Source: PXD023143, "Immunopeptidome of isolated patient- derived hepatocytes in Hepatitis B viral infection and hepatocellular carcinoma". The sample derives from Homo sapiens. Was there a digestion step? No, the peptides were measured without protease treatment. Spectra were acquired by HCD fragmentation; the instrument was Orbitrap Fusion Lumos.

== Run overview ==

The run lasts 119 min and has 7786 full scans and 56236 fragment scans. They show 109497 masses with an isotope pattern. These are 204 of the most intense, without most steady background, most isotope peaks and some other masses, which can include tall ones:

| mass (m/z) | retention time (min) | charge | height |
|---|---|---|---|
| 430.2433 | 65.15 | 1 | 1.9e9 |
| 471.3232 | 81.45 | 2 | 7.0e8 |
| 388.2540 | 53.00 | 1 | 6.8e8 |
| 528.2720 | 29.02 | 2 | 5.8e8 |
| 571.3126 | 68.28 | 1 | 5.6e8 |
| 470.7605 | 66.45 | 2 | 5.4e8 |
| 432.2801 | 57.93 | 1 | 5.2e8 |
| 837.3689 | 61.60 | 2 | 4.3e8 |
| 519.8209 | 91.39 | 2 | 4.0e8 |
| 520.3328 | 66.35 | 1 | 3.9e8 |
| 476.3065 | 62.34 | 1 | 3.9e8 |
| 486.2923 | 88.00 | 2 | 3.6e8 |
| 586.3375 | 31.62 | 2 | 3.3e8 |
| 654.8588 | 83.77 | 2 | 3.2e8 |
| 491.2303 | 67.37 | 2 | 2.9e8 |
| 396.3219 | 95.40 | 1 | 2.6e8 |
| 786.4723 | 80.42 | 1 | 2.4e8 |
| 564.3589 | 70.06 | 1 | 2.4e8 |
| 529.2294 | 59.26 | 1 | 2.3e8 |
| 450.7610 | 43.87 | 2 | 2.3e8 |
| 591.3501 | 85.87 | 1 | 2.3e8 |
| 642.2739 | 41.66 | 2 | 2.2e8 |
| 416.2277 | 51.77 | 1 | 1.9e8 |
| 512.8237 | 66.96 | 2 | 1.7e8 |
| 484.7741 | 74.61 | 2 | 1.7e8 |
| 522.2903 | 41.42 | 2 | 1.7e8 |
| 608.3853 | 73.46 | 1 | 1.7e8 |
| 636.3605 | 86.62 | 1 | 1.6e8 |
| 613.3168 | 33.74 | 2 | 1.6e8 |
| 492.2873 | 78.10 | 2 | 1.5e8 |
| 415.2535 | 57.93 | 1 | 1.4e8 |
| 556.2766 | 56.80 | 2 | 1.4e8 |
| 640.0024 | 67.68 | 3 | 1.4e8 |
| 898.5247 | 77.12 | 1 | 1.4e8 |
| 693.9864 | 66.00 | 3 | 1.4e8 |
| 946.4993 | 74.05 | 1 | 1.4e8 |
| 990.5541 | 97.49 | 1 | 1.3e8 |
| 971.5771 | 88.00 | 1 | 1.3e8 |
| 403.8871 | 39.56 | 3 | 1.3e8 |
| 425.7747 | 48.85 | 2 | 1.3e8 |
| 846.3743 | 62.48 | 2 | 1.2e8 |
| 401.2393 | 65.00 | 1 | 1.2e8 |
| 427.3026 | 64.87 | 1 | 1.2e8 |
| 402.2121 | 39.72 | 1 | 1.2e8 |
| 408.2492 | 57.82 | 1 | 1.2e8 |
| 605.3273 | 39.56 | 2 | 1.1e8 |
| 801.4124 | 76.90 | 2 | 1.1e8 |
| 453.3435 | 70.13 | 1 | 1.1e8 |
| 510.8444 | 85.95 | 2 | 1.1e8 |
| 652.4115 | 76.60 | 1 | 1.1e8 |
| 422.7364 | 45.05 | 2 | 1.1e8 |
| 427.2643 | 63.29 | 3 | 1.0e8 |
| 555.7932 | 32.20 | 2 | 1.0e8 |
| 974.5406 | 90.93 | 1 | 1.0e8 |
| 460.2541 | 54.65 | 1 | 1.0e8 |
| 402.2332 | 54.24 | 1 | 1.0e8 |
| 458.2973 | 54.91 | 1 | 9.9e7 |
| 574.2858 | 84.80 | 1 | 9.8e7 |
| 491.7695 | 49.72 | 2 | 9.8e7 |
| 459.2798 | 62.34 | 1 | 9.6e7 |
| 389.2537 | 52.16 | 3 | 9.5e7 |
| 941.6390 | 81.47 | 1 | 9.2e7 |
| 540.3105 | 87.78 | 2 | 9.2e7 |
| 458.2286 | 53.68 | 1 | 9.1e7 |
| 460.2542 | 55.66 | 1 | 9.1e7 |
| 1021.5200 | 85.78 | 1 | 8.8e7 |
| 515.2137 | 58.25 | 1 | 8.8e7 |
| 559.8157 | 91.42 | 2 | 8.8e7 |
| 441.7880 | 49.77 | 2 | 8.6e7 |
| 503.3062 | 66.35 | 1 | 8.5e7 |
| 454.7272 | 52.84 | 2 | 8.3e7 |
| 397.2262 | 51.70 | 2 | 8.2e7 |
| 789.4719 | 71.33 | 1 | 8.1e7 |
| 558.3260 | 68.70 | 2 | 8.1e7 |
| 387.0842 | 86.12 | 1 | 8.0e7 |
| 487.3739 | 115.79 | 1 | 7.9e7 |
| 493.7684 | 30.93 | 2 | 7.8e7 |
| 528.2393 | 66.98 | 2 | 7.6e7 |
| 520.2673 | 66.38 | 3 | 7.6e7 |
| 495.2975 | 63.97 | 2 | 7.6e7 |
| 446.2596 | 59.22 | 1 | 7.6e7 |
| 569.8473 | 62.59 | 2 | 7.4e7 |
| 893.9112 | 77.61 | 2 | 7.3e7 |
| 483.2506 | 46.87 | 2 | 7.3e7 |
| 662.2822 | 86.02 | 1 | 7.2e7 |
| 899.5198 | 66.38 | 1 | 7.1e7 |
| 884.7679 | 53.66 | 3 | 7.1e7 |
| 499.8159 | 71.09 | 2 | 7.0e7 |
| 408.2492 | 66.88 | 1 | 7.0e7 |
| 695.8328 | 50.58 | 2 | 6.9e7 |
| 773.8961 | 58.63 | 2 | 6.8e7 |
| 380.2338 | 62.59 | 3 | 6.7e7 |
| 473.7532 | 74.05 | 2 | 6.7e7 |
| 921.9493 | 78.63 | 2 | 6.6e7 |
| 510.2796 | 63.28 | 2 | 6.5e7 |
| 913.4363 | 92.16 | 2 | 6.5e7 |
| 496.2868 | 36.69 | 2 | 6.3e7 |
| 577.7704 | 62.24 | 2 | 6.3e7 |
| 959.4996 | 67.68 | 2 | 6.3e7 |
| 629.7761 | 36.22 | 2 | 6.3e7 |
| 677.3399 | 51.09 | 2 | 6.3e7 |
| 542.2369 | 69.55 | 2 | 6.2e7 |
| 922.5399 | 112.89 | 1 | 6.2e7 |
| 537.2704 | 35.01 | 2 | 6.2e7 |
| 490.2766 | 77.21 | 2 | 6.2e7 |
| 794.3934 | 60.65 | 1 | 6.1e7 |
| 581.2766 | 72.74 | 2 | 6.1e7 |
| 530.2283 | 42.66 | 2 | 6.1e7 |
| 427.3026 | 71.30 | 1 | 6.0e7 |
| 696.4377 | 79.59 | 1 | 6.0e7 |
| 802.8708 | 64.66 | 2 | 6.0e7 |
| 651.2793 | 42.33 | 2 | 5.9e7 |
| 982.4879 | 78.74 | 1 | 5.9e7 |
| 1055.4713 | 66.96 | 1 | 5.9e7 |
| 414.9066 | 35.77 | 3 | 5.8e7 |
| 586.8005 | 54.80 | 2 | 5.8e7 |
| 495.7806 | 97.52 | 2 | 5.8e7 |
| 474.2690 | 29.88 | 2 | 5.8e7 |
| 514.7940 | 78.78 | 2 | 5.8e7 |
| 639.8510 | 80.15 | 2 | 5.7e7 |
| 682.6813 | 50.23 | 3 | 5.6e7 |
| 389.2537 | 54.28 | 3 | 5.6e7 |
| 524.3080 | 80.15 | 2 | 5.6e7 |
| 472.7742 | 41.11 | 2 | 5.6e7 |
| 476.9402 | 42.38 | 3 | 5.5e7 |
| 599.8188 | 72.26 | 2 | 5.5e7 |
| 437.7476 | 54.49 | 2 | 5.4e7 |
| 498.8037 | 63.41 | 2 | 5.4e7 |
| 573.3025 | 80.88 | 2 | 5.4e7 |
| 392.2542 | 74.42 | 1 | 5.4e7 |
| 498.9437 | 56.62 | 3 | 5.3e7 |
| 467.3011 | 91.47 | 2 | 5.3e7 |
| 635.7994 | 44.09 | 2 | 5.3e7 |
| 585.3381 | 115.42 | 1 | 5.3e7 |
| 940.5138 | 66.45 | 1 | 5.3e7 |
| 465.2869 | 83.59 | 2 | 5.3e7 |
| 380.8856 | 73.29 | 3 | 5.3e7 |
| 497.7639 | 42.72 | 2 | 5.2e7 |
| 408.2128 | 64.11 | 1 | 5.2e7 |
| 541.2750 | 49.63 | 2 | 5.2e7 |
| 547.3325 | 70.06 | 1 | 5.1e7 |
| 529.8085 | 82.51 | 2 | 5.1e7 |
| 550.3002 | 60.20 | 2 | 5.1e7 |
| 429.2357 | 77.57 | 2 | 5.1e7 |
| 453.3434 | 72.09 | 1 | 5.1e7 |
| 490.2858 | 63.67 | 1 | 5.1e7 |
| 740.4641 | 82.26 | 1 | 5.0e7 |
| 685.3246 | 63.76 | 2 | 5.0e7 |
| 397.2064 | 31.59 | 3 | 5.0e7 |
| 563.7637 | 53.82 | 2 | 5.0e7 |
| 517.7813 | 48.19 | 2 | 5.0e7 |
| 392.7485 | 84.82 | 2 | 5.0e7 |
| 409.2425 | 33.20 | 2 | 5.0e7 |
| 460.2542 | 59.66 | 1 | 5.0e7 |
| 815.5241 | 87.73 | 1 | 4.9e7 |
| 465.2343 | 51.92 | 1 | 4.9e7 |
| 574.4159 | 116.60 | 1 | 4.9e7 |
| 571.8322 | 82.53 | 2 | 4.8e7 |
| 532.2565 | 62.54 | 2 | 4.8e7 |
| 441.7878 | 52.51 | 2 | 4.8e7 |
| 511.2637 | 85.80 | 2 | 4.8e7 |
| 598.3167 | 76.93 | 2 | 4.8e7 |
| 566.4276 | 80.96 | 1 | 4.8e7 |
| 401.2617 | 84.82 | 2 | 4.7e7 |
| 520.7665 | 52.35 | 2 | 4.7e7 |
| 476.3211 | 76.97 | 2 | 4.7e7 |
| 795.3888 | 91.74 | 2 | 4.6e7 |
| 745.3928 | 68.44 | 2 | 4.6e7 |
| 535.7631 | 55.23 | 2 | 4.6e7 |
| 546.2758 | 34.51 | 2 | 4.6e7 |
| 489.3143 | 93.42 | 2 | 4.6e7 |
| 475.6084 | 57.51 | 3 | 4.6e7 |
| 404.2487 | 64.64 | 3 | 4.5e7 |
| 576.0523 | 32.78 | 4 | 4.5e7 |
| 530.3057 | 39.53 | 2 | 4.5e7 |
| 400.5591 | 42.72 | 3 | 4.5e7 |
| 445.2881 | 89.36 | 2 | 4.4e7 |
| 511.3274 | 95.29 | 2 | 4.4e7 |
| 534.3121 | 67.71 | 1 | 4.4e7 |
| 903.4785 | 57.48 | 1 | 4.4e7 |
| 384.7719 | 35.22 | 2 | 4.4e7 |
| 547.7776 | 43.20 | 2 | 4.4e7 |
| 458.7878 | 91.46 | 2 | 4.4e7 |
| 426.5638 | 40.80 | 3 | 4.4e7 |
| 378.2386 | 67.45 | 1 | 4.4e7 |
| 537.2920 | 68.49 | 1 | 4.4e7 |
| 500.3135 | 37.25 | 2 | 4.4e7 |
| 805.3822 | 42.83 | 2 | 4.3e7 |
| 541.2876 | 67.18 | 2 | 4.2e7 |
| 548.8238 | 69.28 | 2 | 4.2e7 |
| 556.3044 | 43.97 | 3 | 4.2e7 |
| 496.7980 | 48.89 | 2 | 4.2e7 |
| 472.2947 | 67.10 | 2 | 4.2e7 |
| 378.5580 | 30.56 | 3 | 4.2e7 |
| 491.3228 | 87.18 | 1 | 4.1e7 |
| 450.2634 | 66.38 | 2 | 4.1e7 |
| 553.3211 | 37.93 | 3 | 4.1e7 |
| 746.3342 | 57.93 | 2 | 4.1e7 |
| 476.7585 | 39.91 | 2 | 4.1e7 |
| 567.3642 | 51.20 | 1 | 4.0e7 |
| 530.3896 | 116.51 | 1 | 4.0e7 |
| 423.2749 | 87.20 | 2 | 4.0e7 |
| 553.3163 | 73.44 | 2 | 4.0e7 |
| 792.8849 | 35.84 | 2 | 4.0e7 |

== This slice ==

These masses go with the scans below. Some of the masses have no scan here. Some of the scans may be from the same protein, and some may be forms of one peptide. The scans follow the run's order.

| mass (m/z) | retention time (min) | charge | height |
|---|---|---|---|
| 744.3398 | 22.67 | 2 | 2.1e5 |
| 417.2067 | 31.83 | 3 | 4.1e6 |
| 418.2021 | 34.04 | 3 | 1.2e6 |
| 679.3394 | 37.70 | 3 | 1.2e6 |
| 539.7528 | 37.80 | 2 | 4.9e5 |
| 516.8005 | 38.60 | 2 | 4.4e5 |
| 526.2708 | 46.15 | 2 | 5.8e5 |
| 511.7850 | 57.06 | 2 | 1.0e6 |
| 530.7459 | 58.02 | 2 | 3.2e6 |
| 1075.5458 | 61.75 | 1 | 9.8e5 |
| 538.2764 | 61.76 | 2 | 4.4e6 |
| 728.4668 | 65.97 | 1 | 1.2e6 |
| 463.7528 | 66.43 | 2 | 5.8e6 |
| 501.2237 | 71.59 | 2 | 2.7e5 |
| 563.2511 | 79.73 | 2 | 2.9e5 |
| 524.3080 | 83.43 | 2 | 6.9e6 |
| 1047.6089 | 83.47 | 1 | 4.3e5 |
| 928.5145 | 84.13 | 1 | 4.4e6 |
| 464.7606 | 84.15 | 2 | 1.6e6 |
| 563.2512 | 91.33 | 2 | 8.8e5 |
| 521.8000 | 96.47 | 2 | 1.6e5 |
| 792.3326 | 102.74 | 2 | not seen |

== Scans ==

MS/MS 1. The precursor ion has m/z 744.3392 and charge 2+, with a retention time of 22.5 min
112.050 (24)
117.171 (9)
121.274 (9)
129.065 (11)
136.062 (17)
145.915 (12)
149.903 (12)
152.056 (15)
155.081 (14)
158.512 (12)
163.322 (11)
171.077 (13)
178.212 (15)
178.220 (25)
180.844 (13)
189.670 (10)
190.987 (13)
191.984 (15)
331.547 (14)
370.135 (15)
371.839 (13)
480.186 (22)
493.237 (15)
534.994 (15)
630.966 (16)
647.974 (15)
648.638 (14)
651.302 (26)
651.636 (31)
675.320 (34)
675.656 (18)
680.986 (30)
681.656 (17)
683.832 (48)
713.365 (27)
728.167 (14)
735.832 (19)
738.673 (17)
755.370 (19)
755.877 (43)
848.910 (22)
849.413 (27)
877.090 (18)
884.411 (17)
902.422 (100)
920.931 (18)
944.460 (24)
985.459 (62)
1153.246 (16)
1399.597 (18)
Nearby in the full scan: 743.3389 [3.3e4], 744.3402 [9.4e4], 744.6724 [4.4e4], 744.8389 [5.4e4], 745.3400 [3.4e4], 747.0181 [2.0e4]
Explained peaks: none
Candidate sequences: no reliable match

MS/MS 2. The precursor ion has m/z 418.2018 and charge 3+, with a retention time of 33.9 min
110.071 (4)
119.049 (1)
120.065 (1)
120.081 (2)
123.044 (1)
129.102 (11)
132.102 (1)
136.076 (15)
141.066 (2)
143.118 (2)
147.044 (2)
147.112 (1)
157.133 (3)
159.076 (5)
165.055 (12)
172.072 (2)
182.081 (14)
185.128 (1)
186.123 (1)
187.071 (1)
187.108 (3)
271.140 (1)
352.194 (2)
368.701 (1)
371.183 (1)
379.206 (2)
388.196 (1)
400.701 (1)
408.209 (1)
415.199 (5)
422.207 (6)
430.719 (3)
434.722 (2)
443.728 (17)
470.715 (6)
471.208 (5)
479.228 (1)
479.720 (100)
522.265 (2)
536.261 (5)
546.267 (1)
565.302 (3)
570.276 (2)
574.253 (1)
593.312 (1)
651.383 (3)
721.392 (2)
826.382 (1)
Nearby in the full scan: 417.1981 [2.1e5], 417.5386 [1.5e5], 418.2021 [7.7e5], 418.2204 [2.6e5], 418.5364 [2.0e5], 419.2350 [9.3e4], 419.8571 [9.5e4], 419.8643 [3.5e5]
Explained peaks: y(1) = 182.081, b(9)-NH3 = 826.382, imm. Y = 136.076
Candidate sequences: {"AGIPAMSTNDLY": 0.60, "TGFATAFDFLY": 0.10}
Source protein: Putative SAGE1-like protein (SAGE2P, A6NJ88), if the peptide is right

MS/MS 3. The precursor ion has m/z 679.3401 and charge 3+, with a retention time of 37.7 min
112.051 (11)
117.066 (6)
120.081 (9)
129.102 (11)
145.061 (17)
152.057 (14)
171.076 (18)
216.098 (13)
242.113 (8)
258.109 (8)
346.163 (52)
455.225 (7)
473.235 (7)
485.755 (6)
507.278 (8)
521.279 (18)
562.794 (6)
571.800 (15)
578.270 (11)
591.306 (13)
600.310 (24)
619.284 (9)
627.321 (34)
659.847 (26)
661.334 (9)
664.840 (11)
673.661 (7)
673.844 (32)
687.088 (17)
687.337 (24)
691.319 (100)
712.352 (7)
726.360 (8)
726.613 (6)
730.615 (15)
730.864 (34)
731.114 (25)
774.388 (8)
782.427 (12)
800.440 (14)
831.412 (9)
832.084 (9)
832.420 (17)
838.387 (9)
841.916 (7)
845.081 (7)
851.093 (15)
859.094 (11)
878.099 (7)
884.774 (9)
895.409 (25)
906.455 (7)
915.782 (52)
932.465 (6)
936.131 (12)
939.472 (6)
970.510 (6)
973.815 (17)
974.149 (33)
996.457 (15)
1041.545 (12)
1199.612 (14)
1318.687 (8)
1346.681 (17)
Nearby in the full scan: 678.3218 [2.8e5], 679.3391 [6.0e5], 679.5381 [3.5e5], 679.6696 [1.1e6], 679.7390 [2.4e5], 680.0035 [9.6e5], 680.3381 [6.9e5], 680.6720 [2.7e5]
Explained peaks: none
Candidate sequences: no confident match

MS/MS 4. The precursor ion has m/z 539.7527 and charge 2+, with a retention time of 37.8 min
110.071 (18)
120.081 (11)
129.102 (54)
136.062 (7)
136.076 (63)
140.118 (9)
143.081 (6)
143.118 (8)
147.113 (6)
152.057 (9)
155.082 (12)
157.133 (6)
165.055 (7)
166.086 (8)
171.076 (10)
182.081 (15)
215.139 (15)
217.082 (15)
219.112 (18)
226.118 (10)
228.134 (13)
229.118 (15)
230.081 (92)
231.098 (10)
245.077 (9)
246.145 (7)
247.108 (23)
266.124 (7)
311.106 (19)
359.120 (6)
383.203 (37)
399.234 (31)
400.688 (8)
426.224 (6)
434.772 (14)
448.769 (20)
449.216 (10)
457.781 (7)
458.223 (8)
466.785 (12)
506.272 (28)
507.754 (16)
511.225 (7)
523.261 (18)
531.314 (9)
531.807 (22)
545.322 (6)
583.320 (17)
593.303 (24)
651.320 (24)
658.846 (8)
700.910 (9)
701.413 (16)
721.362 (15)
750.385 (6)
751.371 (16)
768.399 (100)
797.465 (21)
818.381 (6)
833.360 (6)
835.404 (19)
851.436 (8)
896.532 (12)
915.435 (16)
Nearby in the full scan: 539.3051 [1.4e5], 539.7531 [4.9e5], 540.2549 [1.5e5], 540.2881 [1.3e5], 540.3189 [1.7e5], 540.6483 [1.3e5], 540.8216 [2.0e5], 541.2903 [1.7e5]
Explained peaks: y(2) = 246.145, y(3) = 383.203, y(5) = 583.320, y(7) = 768.399, y(8) = 915.435, y(8)++ = 458.223, b(2) = 311.106, b(7) = 833.360, y(2)-H2O = 228.134, y(2)-NH3 = 229.118, y(7)-H2O = 750.385, y(7)-NH3 = 751.371, y(8)-CH4SO = 851.436, y(8)-CH4SO++ = 426.224, y(8)-H2O++ = 449.216, b(2)-CH4SO = 247.108, p-CH4SO++ = 507.754, imm. H = 110.071, imm. Y = 136.076
Candidate sequences: {"YM(ox)GQSIHQV": 0.99}
Source protein: Signal transducing adapter molecule 2 (STAM2, O75886)
Probable co-eluting peptide: DENQSPRSF (2+), giving y(1) = 166.086, b(2) = 245.077, b(3) = 359.120, y(4) = 506.272, y(5) = 593.303, y(6) = 721.362, y(7) = 835.404

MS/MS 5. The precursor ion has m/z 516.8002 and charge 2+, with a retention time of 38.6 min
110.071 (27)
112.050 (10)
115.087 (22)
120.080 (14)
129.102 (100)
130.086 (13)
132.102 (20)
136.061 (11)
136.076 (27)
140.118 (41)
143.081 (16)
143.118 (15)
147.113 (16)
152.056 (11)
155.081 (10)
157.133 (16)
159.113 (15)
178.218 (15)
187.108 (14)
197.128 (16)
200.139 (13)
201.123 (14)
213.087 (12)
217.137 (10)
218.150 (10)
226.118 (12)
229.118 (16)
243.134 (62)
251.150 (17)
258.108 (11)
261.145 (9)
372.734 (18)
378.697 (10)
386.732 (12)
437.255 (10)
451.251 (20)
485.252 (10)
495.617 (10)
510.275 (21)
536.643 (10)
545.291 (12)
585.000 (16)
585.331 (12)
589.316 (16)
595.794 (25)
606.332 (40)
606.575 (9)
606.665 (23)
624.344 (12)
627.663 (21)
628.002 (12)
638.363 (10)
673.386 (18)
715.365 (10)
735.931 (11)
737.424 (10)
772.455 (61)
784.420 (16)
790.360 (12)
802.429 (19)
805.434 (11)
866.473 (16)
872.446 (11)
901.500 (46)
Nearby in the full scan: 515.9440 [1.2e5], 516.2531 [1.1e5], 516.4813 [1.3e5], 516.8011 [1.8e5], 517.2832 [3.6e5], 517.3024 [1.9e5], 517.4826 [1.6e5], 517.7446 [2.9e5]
Explained peaks: y(1) = 132.102, y(2) = 261.145, y(7) = 805.434, b(6) = 673.386, b(7) = 772.455, b(7)++ = 386.732, b(8) = 901.500, b(8)++ = 451.251, y(2)-H2O = 243.134
Candidate sequences: {"KVKSTEVEI": 0.98}
Source protein: PWWP domain-containing DNA repair factor 3A (PWWP3A, Q2TAK8)

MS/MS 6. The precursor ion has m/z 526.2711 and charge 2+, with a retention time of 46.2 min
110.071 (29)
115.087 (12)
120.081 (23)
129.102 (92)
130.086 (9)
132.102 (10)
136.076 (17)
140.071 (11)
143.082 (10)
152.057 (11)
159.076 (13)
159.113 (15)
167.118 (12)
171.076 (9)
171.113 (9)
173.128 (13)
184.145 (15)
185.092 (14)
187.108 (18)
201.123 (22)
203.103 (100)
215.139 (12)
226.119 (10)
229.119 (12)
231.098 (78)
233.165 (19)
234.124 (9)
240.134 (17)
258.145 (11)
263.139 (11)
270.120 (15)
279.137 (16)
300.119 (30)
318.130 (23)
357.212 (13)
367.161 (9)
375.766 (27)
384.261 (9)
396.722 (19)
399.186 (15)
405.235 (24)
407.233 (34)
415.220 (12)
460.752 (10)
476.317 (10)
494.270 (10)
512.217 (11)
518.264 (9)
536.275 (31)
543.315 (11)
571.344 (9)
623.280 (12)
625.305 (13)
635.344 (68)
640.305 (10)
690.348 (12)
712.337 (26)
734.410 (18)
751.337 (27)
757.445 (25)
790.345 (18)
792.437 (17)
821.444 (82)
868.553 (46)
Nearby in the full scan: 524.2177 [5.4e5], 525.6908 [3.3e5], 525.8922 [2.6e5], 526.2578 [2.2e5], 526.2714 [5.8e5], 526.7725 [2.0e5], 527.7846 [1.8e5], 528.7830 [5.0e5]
Explained peaks: y(1) = 132.102, y(2) = 279.137, y(3) = 407.233, y(4) = 536.275, y(5) = 635.344, y(6) = 734.410, y(7) = 821.444, b(2) = 231.098, b(3) = 318.130, y(2)-CH4SO = 215.139, y(4)-H2O = 518.264, y(5)-CH4SO = 571.344, y(7)-CH4SO = 757.445, b(3)-H2O = 300.119, b(4)-H2O = 399.186, a(2) = 203.103, p-CH4SO++ = 494.270, internal VEK = 357.212, internal ESVV = 415.220
Candidate sequences: {"TESVVEKM(ox)L": 0.99}
Source protein: Plexin-D1 (PLXND1, Q9Y4D7)

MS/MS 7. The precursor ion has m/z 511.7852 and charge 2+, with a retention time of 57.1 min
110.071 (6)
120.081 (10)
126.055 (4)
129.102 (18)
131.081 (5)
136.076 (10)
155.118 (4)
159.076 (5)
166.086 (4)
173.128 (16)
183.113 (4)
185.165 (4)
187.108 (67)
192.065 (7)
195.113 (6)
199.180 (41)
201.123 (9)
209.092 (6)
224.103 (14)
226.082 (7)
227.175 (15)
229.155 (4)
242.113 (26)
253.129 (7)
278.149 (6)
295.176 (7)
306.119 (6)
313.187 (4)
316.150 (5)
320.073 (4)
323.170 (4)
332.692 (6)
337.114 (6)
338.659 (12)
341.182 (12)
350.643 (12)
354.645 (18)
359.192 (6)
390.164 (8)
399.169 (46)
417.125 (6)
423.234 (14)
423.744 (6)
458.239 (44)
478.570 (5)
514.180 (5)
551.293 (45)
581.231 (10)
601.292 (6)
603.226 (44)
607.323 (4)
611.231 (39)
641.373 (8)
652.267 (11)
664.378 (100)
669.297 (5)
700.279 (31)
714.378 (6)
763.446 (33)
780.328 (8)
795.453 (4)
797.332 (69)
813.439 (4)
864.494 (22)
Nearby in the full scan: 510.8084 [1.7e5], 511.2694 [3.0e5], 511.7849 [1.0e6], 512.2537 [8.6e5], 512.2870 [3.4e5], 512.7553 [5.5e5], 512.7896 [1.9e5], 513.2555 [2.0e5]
Explained peaks: y(1) = 166.086, y(3) = 423.234, y(4) = 551.293, y(5) = 664.378, y(5)++ = 332.692, y(6) = 763.446, y(7) = 864.494, b(2) = 159.076, b(4) = 359.192, y(7)-H2O++ = 423.744, b(3)-H2O = 242.113, b(4)-H2O = 341.182, a(2) = 131.081, imm. F = 120.081
Candidate sequences: {"GTTVIQTRF": 0.99}
Source protein: Polyamine-transporting ATPase 13A3 (ATP13A3, Q9H7F0)

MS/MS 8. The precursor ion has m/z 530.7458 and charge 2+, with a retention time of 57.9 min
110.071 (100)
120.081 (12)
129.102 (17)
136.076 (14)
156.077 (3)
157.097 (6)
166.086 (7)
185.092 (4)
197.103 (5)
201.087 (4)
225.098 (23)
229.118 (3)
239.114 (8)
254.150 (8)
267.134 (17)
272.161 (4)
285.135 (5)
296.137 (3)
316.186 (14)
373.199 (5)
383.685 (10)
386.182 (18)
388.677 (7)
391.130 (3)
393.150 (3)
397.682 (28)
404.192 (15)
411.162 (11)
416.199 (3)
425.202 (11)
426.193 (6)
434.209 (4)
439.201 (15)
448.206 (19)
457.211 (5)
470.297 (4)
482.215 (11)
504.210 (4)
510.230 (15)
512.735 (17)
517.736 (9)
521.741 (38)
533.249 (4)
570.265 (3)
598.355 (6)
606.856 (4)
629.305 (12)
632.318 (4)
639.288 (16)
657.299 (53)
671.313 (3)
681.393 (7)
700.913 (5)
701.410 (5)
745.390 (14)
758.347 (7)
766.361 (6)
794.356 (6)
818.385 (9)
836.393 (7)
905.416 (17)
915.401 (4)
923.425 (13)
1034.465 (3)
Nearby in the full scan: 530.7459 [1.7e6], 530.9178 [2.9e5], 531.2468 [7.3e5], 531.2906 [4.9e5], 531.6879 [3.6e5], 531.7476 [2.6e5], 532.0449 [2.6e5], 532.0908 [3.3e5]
Explained peaks: y(1) = 166.086, y(2) = 267.134, y(3) = 404.192, y(7) = 836.393, y(8) = 923.425, b(2) = 225.098, b(3) = 296.137, b(4) = 411.162, b(5) = 510.230, b(6) = 657.299, b(7) = 794.356, b(7)++ = 397.682, b(8)++ = 448.206, y(3)-H2O = 386.182, y(4)-H2O = 533.249, y(5)-H2O = 632.318, y(7)-H2O = 818.385, y(8)-H2O = 905.416, b(4)-H2O = 393.150, b(6)-H2O = 639.288, b(7)-H2O++ = 388.677, b(8)-H2O++ = 439.201, a(2) = 197.103, a(6) = 629.305, a(7) = 766.361, p-H2O++ = 521.741, internal HT = 239.114, internal FH = 285.135, imm. H = 110.071, imm. F = 120.081
Candidate sequences: {"HSADVFHTF": 0.99}
Source protein: Prostacyclin synthase (PTGIS, Q16647)

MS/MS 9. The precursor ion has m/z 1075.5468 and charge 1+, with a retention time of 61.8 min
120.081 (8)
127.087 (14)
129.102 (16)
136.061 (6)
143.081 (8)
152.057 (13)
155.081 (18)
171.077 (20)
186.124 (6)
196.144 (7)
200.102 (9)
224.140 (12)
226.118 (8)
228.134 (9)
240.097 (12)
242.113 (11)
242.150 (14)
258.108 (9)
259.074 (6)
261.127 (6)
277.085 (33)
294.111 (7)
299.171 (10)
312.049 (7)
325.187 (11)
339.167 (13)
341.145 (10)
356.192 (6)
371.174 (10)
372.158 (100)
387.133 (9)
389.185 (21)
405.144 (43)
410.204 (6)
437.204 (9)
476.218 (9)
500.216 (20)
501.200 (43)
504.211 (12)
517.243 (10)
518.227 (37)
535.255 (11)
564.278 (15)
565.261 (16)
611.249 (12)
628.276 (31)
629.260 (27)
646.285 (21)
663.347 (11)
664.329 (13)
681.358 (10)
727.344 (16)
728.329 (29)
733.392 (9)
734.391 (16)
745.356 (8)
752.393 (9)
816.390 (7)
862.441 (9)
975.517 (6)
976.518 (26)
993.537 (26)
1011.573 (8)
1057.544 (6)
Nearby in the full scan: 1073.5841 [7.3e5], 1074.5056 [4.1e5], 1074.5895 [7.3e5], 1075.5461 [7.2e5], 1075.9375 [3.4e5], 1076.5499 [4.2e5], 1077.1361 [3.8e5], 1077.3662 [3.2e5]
Explained peaks: b(2) = 242.150, b(3) = 389.185, b(4) = 518.227, b(5) = 646.285, b(6) = 745.356, b(7) = 816.390, b(3)-CH4SO = 325.187, b(4)-H2O = 500.216, b(4)-NH3 = 501.200, b(5)-H2O = 628.276, b(5)-NH3 = 629.260, b(6)-CH4SO = 681.358, b(6)-H2O = 727.344, b(6)-NH3 = 728.329, b(7)-CH4SO = 752.393, internal QVA = 299.171, internal M(ox)EQ-H2O = 387.133, internal M(ox)EQ = 405.144, internal M(ox)EQV = 504.211
Candidate sequences: {"QLM(ox)EQVAQL": 0.99}
Source protein: Dynactin subunit 1 (DCTN1, Q14203)

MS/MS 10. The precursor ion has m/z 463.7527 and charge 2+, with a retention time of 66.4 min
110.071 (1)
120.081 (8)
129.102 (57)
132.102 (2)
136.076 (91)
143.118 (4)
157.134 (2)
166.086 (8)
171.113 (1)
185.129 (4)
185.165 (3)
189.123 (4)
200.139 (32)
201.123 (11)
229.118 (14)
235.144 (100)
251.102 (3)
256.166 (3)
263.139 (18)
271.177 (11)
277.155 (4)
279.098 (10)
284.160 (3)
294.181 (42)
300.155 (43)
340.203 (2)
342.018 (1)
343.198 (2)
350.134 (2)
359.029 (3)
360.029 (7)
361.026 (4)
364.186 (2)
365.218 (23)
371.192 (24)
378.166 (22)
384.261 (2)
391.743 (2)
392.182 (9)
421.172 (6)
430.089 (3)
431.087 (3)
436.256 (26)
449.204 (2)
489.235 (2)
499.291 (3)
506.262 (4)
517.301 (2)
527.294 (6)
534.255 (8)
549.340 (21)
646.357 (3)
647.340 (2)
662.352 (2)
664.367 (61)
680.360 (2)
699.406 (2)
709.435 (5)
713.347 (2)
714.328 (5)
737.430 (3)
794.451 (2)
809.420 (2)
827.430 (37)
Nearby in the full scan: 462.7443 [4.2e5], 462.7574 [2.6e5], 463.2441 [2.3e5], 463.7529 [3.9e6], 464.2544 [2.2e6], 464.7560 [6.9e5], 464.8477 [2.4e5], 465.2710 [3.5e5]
Explained peaks: y(1) = 166.086, y(2) = 294.181, y(3) = 365.218, y(4) = 436.256, y(5) = 549.340, y(6) = 664.367, y(7) = 827.430, b(2) = 263.139, b(3) = 378.166, y(2)-NH3 = 277.155, y(6)-H2O = 646.357, y(6)-NH3 = 647.340, y(7)-H2O = 809.420, a(2) = 235.144, internal IA-CO = 157.134, internal IA = 185.129, internal AK = 200.139, internal DI-CO = 201.123, internal DI = 229.118, internal YD-CO = 251.102, internal IAA = 256.166, internal AAK = 271.177, internal YD = 279.098, internal DIA = 300.155, internal DIAA = 371.192, internal IAAK = 384.261, internal YDI = 392.182, imm. F = 120.081, imm. Y = 136.076
Candidate sequences: {"VYDIAAKF": 0.99}
Source protein: Alkyldihydroxyacetonephosphate synthase, peroxisomal (AGPS, O00116)

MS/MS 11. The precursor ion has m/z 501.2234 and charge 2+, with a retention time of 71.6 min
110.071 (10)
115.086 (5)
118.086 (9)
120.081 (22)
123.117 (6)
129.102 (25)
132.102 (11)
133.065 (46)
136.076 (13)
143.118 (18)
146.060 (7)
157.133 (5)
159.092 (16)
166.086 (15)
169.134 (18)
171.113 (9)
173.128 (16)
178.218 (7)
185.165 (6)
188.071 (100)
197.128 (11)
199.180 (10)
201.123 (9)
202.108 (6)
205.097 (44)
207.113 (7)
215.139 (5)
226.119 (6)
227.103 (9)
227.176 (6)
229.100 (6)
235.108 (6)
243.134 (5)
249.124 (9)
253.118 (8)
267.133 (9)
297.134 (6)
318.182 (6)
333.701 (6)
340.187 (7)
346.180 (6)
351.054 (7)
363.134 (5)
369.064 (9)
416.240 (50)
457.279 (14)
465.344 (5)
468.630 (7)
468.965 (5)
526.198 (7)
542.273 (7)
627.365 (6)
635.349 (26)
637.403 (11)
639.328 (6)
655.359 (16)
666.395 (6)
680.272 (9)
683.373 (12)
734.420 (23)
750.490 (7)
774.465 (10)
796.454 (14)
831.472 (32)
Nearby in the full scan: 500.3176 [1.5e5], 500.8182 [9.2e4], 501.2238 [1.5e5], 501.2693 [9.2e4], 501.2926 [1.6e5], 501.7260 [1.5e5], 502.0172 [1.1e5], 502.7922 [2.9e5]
Explained peaks: y(1) = 205.097, b(3) = 363.134, b(4) = 526.198, b(6)-H2O = 680.272, imm. Y = 136.076, imm. W = 159.092
Candidate sequences: {"M(ox)TNYATVW": 0.90}
Source protein: ATP-dependent RNA helicase A (DHX9, Q08211)

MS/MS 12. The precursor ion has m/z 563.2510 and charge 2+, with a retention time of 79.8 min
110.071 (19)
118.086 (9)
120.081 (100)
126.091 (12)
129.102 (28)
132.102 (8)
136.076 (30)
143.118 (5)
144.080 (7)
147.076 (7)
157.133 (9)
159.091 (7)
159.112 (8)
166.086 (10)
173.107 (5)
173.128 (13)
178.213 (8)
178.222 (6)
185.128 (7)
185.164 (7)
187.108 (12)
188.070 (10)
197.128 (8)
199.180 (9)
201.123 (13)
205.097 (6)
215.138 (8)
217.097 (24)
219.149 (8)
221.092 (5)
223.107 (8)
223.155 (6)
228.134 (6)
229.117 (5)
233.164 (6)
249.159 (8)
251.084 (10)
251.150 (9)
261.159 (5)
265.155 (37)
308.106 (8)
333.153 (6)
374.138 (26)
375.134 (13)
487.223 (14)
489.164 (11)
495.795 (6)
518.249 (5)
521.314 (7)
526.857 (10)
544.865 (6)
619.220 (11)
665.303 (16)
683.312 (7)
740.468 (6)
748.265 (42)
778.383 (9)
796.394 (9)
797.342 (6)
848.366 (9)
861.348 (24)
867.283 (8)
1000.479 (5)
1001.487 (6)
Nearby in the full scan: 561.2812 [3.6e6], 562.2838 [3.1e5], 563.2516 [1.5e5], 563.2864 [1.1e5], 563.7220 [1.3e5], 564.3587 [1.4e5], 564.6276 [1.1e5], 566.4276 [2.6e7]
Explained peaks: y(1) = 118.086, y(2) = 265.155, b(3) = 375.134, b(5) = 619.220, b(6) = 748.265, b(7) = 861.348, internal PM(ox)E = 374.138, internal PM(ox)EI = 487.223, internal DPM(ox)E = 489.164, imm. F = 120.081
Candidate sequences: {"MQDPM(ox)EIFV": 0.95}
Source protein: Spliceosome RNA helicase DDX39B (DDX39B, Q13838)

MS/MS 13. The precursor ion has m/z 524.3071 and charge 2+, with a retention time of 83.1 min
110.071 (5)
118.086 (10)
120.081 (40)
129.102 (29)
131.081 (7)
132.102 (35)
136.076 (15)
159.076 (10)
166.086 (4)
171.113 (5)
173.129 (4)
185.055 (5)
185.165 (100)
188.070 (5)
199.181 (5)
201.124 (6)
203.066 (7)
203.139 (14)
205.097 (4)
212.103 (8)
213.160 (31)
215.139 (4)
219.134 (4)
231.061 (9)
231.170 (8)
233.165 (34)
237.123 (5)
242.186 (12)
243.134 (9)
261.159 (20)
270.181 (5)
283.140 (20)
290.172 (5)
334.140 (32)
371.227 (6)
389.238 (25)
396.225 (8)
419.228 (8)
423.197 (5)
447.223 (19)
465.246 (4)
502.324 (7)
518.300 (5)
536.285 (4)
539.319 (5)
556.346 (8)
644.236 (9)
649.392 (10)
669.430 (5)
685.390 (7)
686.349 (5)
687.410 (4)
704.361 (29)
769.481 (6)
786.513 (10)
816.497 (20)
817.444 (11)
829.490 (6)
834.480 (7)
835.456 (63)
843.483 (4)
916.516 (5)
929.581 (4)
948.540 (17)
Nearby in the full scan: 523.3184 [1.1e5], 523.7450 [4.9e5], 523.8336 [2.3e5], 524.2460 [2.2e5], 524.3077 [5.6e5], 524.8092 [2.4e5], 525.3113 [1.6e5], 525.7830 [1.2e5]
Explained peaks: y(1) = 132.102, y(3) = 389.238, y(4) = 502.324, y(5) = 649.392, y(7) = 835.456, y(8) = 948.540, b(2) = 213.160, b(3) = 270.181, b(8) = 916.516, y(2)-H2O = 243.134, y(3)-H2O = 371.227, y(7)-H2O = 817.444, a(2) = 185.165, a(3) = 242.186, internal LG = 171.113, internal FL-CO = 233.165, internal FL = 261.159, internal GEF = 334.140, internal LGEF = 447.223, internal EFLK = 518.300, imm. F = 120.081
Candidate sequences: {"VLGEFLKEI": 0.99}
Source protein: Protein VAC14 homolog (VAC14, Q08AM6)

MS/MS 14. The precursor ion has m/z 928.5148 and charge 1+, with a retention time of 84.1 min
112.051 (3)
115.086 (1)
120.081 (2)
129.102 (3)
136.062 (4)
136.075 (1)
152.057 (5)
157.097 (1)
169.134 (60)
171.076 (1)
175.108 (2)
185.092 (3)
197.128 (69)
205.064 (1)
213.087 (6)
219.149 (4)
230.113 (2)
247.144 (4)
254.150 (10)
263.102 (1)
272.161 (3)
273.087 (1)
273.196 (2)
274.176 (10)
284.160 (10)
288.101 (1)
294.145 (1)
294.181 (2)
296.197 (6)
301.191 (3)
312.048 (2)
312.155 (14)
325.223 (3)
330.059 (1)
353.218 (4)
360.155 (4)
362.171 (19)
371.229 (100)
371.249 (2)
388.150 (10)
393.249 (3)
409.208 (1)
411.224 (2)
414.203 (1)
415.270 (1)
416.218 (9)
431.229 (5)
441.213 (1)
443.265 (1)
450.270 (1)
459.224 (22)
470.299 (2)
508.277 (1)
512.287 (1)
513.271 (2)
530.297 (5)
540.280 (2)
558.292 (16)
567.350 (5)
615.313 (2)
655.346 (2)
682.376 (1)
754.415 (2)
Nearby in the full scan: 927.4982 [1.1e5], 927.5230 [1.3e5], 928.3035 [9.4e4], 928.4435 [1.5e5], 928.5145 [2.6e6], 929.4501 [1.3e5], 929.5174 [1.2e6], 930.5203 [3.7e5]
Explained peaks: y(2) = 175.108, y(3) = 274.176, y(4) = 371.229, y(5) = 470.299, y(6) = 567.350, y(7) = 682.376, b(2) = 247.144, b(3) = 362.171, b(4) = 459.224, b(5) = 558.292, b(6) = 655.346, b(7) = 754.415, y(2)-H2O = 157.097, y(4)-H2O = 353.218, b(4)-H2O = 441.213, b(5)-H2O = 540.280, a(2) = 219.149, a(4) = 431.229, a(5) = 530.297, internal PV-CO = 169.134, internal DP-CO = 185.092, internal PV = 197.128, internal DP = 213.087, internal PVG = 254.150, internal FD = 263.102, internal PVP = 294.181, internal VPV = 296.197, internal DPV = 312.155, internal FDP = 360.155, internal PVPV = 393.249, internal DPVP = 409.208, internal PVPVG = 450.270, imm. F = 120.081
Candidate sequences: {"VFDPVPVGV": 0.99}
Source protein: ATP-dependent RNA helicase A (DHX9, Q08211)

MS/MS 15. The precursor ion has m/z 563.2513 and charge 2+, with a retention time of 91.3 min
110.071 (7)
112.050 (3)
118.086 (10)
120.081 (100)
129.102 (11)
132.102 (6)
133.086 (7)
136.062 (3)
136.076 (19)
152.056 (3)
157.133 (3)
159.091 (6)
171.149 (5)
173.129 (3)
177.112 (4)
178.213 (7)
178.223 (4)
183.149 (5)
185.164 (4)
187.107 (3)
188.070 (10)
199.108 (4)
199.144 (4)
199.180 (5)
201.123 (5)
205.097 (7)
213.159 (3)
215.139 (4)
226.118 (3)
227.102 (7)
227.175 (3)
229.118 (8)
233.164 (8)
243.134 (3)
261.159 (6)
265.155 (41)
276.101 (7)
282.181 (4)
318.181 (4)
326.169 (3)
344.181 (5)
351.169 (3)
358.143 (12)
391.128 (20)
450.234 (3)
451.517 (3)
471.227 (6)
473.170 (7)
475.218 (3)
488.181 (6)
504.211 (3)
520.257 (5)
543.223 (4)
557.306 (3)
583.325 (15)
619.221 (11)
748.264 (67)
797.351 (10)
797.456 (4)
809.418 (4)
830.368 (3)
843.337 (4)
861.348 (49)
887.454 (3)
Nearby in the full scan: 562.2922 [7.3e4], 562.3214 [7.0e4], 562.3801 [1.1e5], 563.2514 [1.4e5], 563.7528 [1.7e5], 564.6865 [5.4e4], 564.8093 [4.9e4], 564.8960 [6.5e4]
The same precursor as scan 12, but 12 min later. A modification may sit on another residue here, which would move the fragments between the two sites. Recurring here: scan 12's b(5), b(6), b(7), y(1) and y(2).
Explained peaks: y(1) = 118.086, y(2) = 265.155, b(2) = 276.101, b(3) = 391.128, b(4) = 488.181, b(5) = 619.221, b(6) = 748.264, b(7) = 861.348, b(7)-CH4SO = 797.351, b(7)-H2O = 843.337, internal EI-CO = 215.139, internal IF-CO = 233.164, internal EI = 243.134, internal IF = 261.159, internal PME = 358.143, internal PMEI = 471.227, internal DPME = 473.170, imm. F = 120.081
Candidate sequences: {"M(ox)QDPMEIFV": 0.99}
Source protein: Spliceosome RNA helicase DDX39B (DDX39B, Q13838)

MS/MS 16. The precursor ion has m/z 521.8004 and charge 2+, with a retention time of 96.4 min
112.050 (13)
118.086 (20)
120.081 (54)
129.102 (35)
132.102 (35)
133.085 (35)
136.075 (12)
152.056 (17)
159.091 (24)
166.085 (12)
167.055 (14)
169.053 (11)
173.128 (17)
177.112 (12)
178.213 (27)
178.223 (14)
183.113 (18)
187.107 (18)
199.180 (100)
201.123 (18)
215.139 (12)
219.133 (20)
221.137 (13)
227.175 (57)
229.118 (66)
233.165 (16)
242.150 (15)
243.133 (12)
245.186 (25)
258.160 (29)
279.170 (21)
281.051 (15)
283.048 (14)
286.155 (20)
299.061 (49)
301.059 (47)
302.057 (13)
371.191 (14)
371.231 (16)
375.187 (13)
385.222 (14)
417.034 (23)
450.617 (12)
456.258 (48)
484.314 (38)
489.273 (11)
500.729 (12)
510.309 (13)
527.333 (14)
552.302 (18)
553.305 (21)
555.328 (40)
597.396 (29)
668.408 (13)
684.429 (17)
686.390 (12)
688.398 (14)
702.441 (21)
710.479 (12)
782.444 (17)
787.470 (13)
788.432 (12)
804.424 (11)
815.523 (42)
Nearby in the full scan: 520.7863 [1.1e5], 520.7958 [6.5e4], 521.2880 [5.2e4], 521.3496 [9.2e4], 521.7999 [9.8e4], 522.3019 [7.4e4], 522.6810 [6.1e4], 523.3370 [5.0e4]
Explained peaks: y(1) = 118.086, y(3) = 375.187, b(2) = 286.155, b(3) = 385.222, b(4) = 456.258, b(5) = 555.328, b(6) = 668.408, y(2)-H2O = 229.118, a(2) = 258.160, a(5) = 527.333, imm. W = 159.091
Candidate sequences: {"WVVAVLQEV": 0.80}
Source protein: Dynactin subunit 1 (DCTN1, Q14203), if the peptide is right

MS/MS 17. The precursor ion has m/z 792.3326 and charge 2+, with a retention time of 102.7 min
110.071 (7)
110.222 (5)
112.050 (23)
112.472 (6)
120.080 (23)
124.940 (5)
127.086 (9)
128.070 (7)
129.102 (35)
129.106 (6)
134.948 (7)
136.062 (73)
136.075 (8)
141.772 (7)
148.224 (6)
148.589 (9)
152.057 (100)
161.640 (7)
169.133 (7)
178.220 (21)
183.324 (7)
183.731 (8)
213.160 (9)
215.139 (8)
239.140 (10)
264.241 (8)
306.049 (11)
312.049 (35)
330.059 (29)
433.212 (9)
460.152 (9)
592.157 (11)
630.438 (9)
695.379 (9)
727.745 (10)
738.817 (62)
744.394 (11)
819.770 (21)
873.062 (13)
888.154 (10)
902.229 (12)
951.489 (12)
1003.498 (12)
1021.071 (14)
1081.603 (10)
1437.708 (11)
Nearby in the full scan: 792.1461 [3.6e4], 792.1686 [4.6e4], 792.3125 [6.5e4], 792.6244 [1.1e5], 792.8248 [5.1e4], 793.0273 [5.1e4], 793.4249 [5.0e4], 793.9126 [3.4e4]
Explained peaks: none
Candidate sequences: none found

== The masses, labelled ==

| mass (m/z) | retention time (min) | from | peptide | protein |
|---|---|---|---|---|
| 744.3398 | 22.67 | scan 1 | unknown | - |
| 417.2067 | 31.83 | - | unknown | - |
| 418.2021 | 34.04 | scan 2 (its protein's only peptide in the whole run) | AGIPAMSTNDLY (uncertain) | SAGE2P, if the peptide is right (rests on one peptide) |
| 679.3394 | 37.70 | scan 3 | unknown | - |
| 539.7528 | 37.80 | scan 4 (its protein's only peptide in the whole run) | YM(ox)GQSIHQV | STAM2 (rests on one peptide) |
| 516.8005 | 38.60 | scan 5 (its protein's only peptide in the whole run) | KVKSTEVEI | PWWP3A (rests on one peptide) |
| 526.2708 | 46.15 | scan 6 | TESVVEKM(ox)L | PLXND1 |
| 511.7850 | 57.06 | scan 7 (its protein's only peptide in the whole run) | GTTVIQTRF | ATP13A3 (rests on one peptide) |
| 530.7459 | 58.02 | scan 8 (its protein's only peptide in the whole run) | HSADVFHTF | PTGIS (rests on one peptide) |
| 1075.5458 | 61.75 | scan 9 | QLM(ox)EQVAQL | DCTN1 |
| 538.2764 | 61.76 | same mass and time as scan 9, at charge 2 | QLM(ox)EQVAQL | DCTN1 |
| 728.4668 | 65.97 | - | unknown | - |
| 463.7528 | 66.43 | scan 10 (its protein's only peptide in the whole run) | VYDIAAKF | AGPS (rests on one peptide) |
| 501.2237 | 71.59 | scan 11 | M(ox)TNYATVW | DHX9 |
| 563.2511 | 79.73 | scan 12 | MQDPM(ox)EIFV | DDX39B |
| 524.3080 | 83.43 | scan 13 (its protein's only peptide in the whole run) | VLGEFLKEI | VAC14 (rests on one peptide) |
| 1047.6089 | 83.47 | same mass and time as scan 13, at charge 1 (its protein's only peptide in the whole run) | VLGEFLKEI | VAC14 (rests on one peptide) |
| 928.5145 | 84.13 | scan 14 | VFDPVPVGV | DHX9 |
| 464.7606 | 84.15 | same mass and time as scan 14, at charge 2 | VFDPVPVGV | DHX9 |
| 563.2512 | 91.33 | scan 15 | M(ox)QDPMEIFV | DDX39B |
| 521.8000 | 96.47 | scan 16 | WVVAVLQEV (uncertain) | DCTN1, if the peptide is right |
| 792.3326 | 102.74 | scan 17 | unknown | - |

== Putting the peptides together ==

- Scans 11 and 14: 2 peptides of ATP-dependent RNA helicase A (DHX9, Q08211). These scans cover residues 698-706 and 745-752 of its 1270 residues.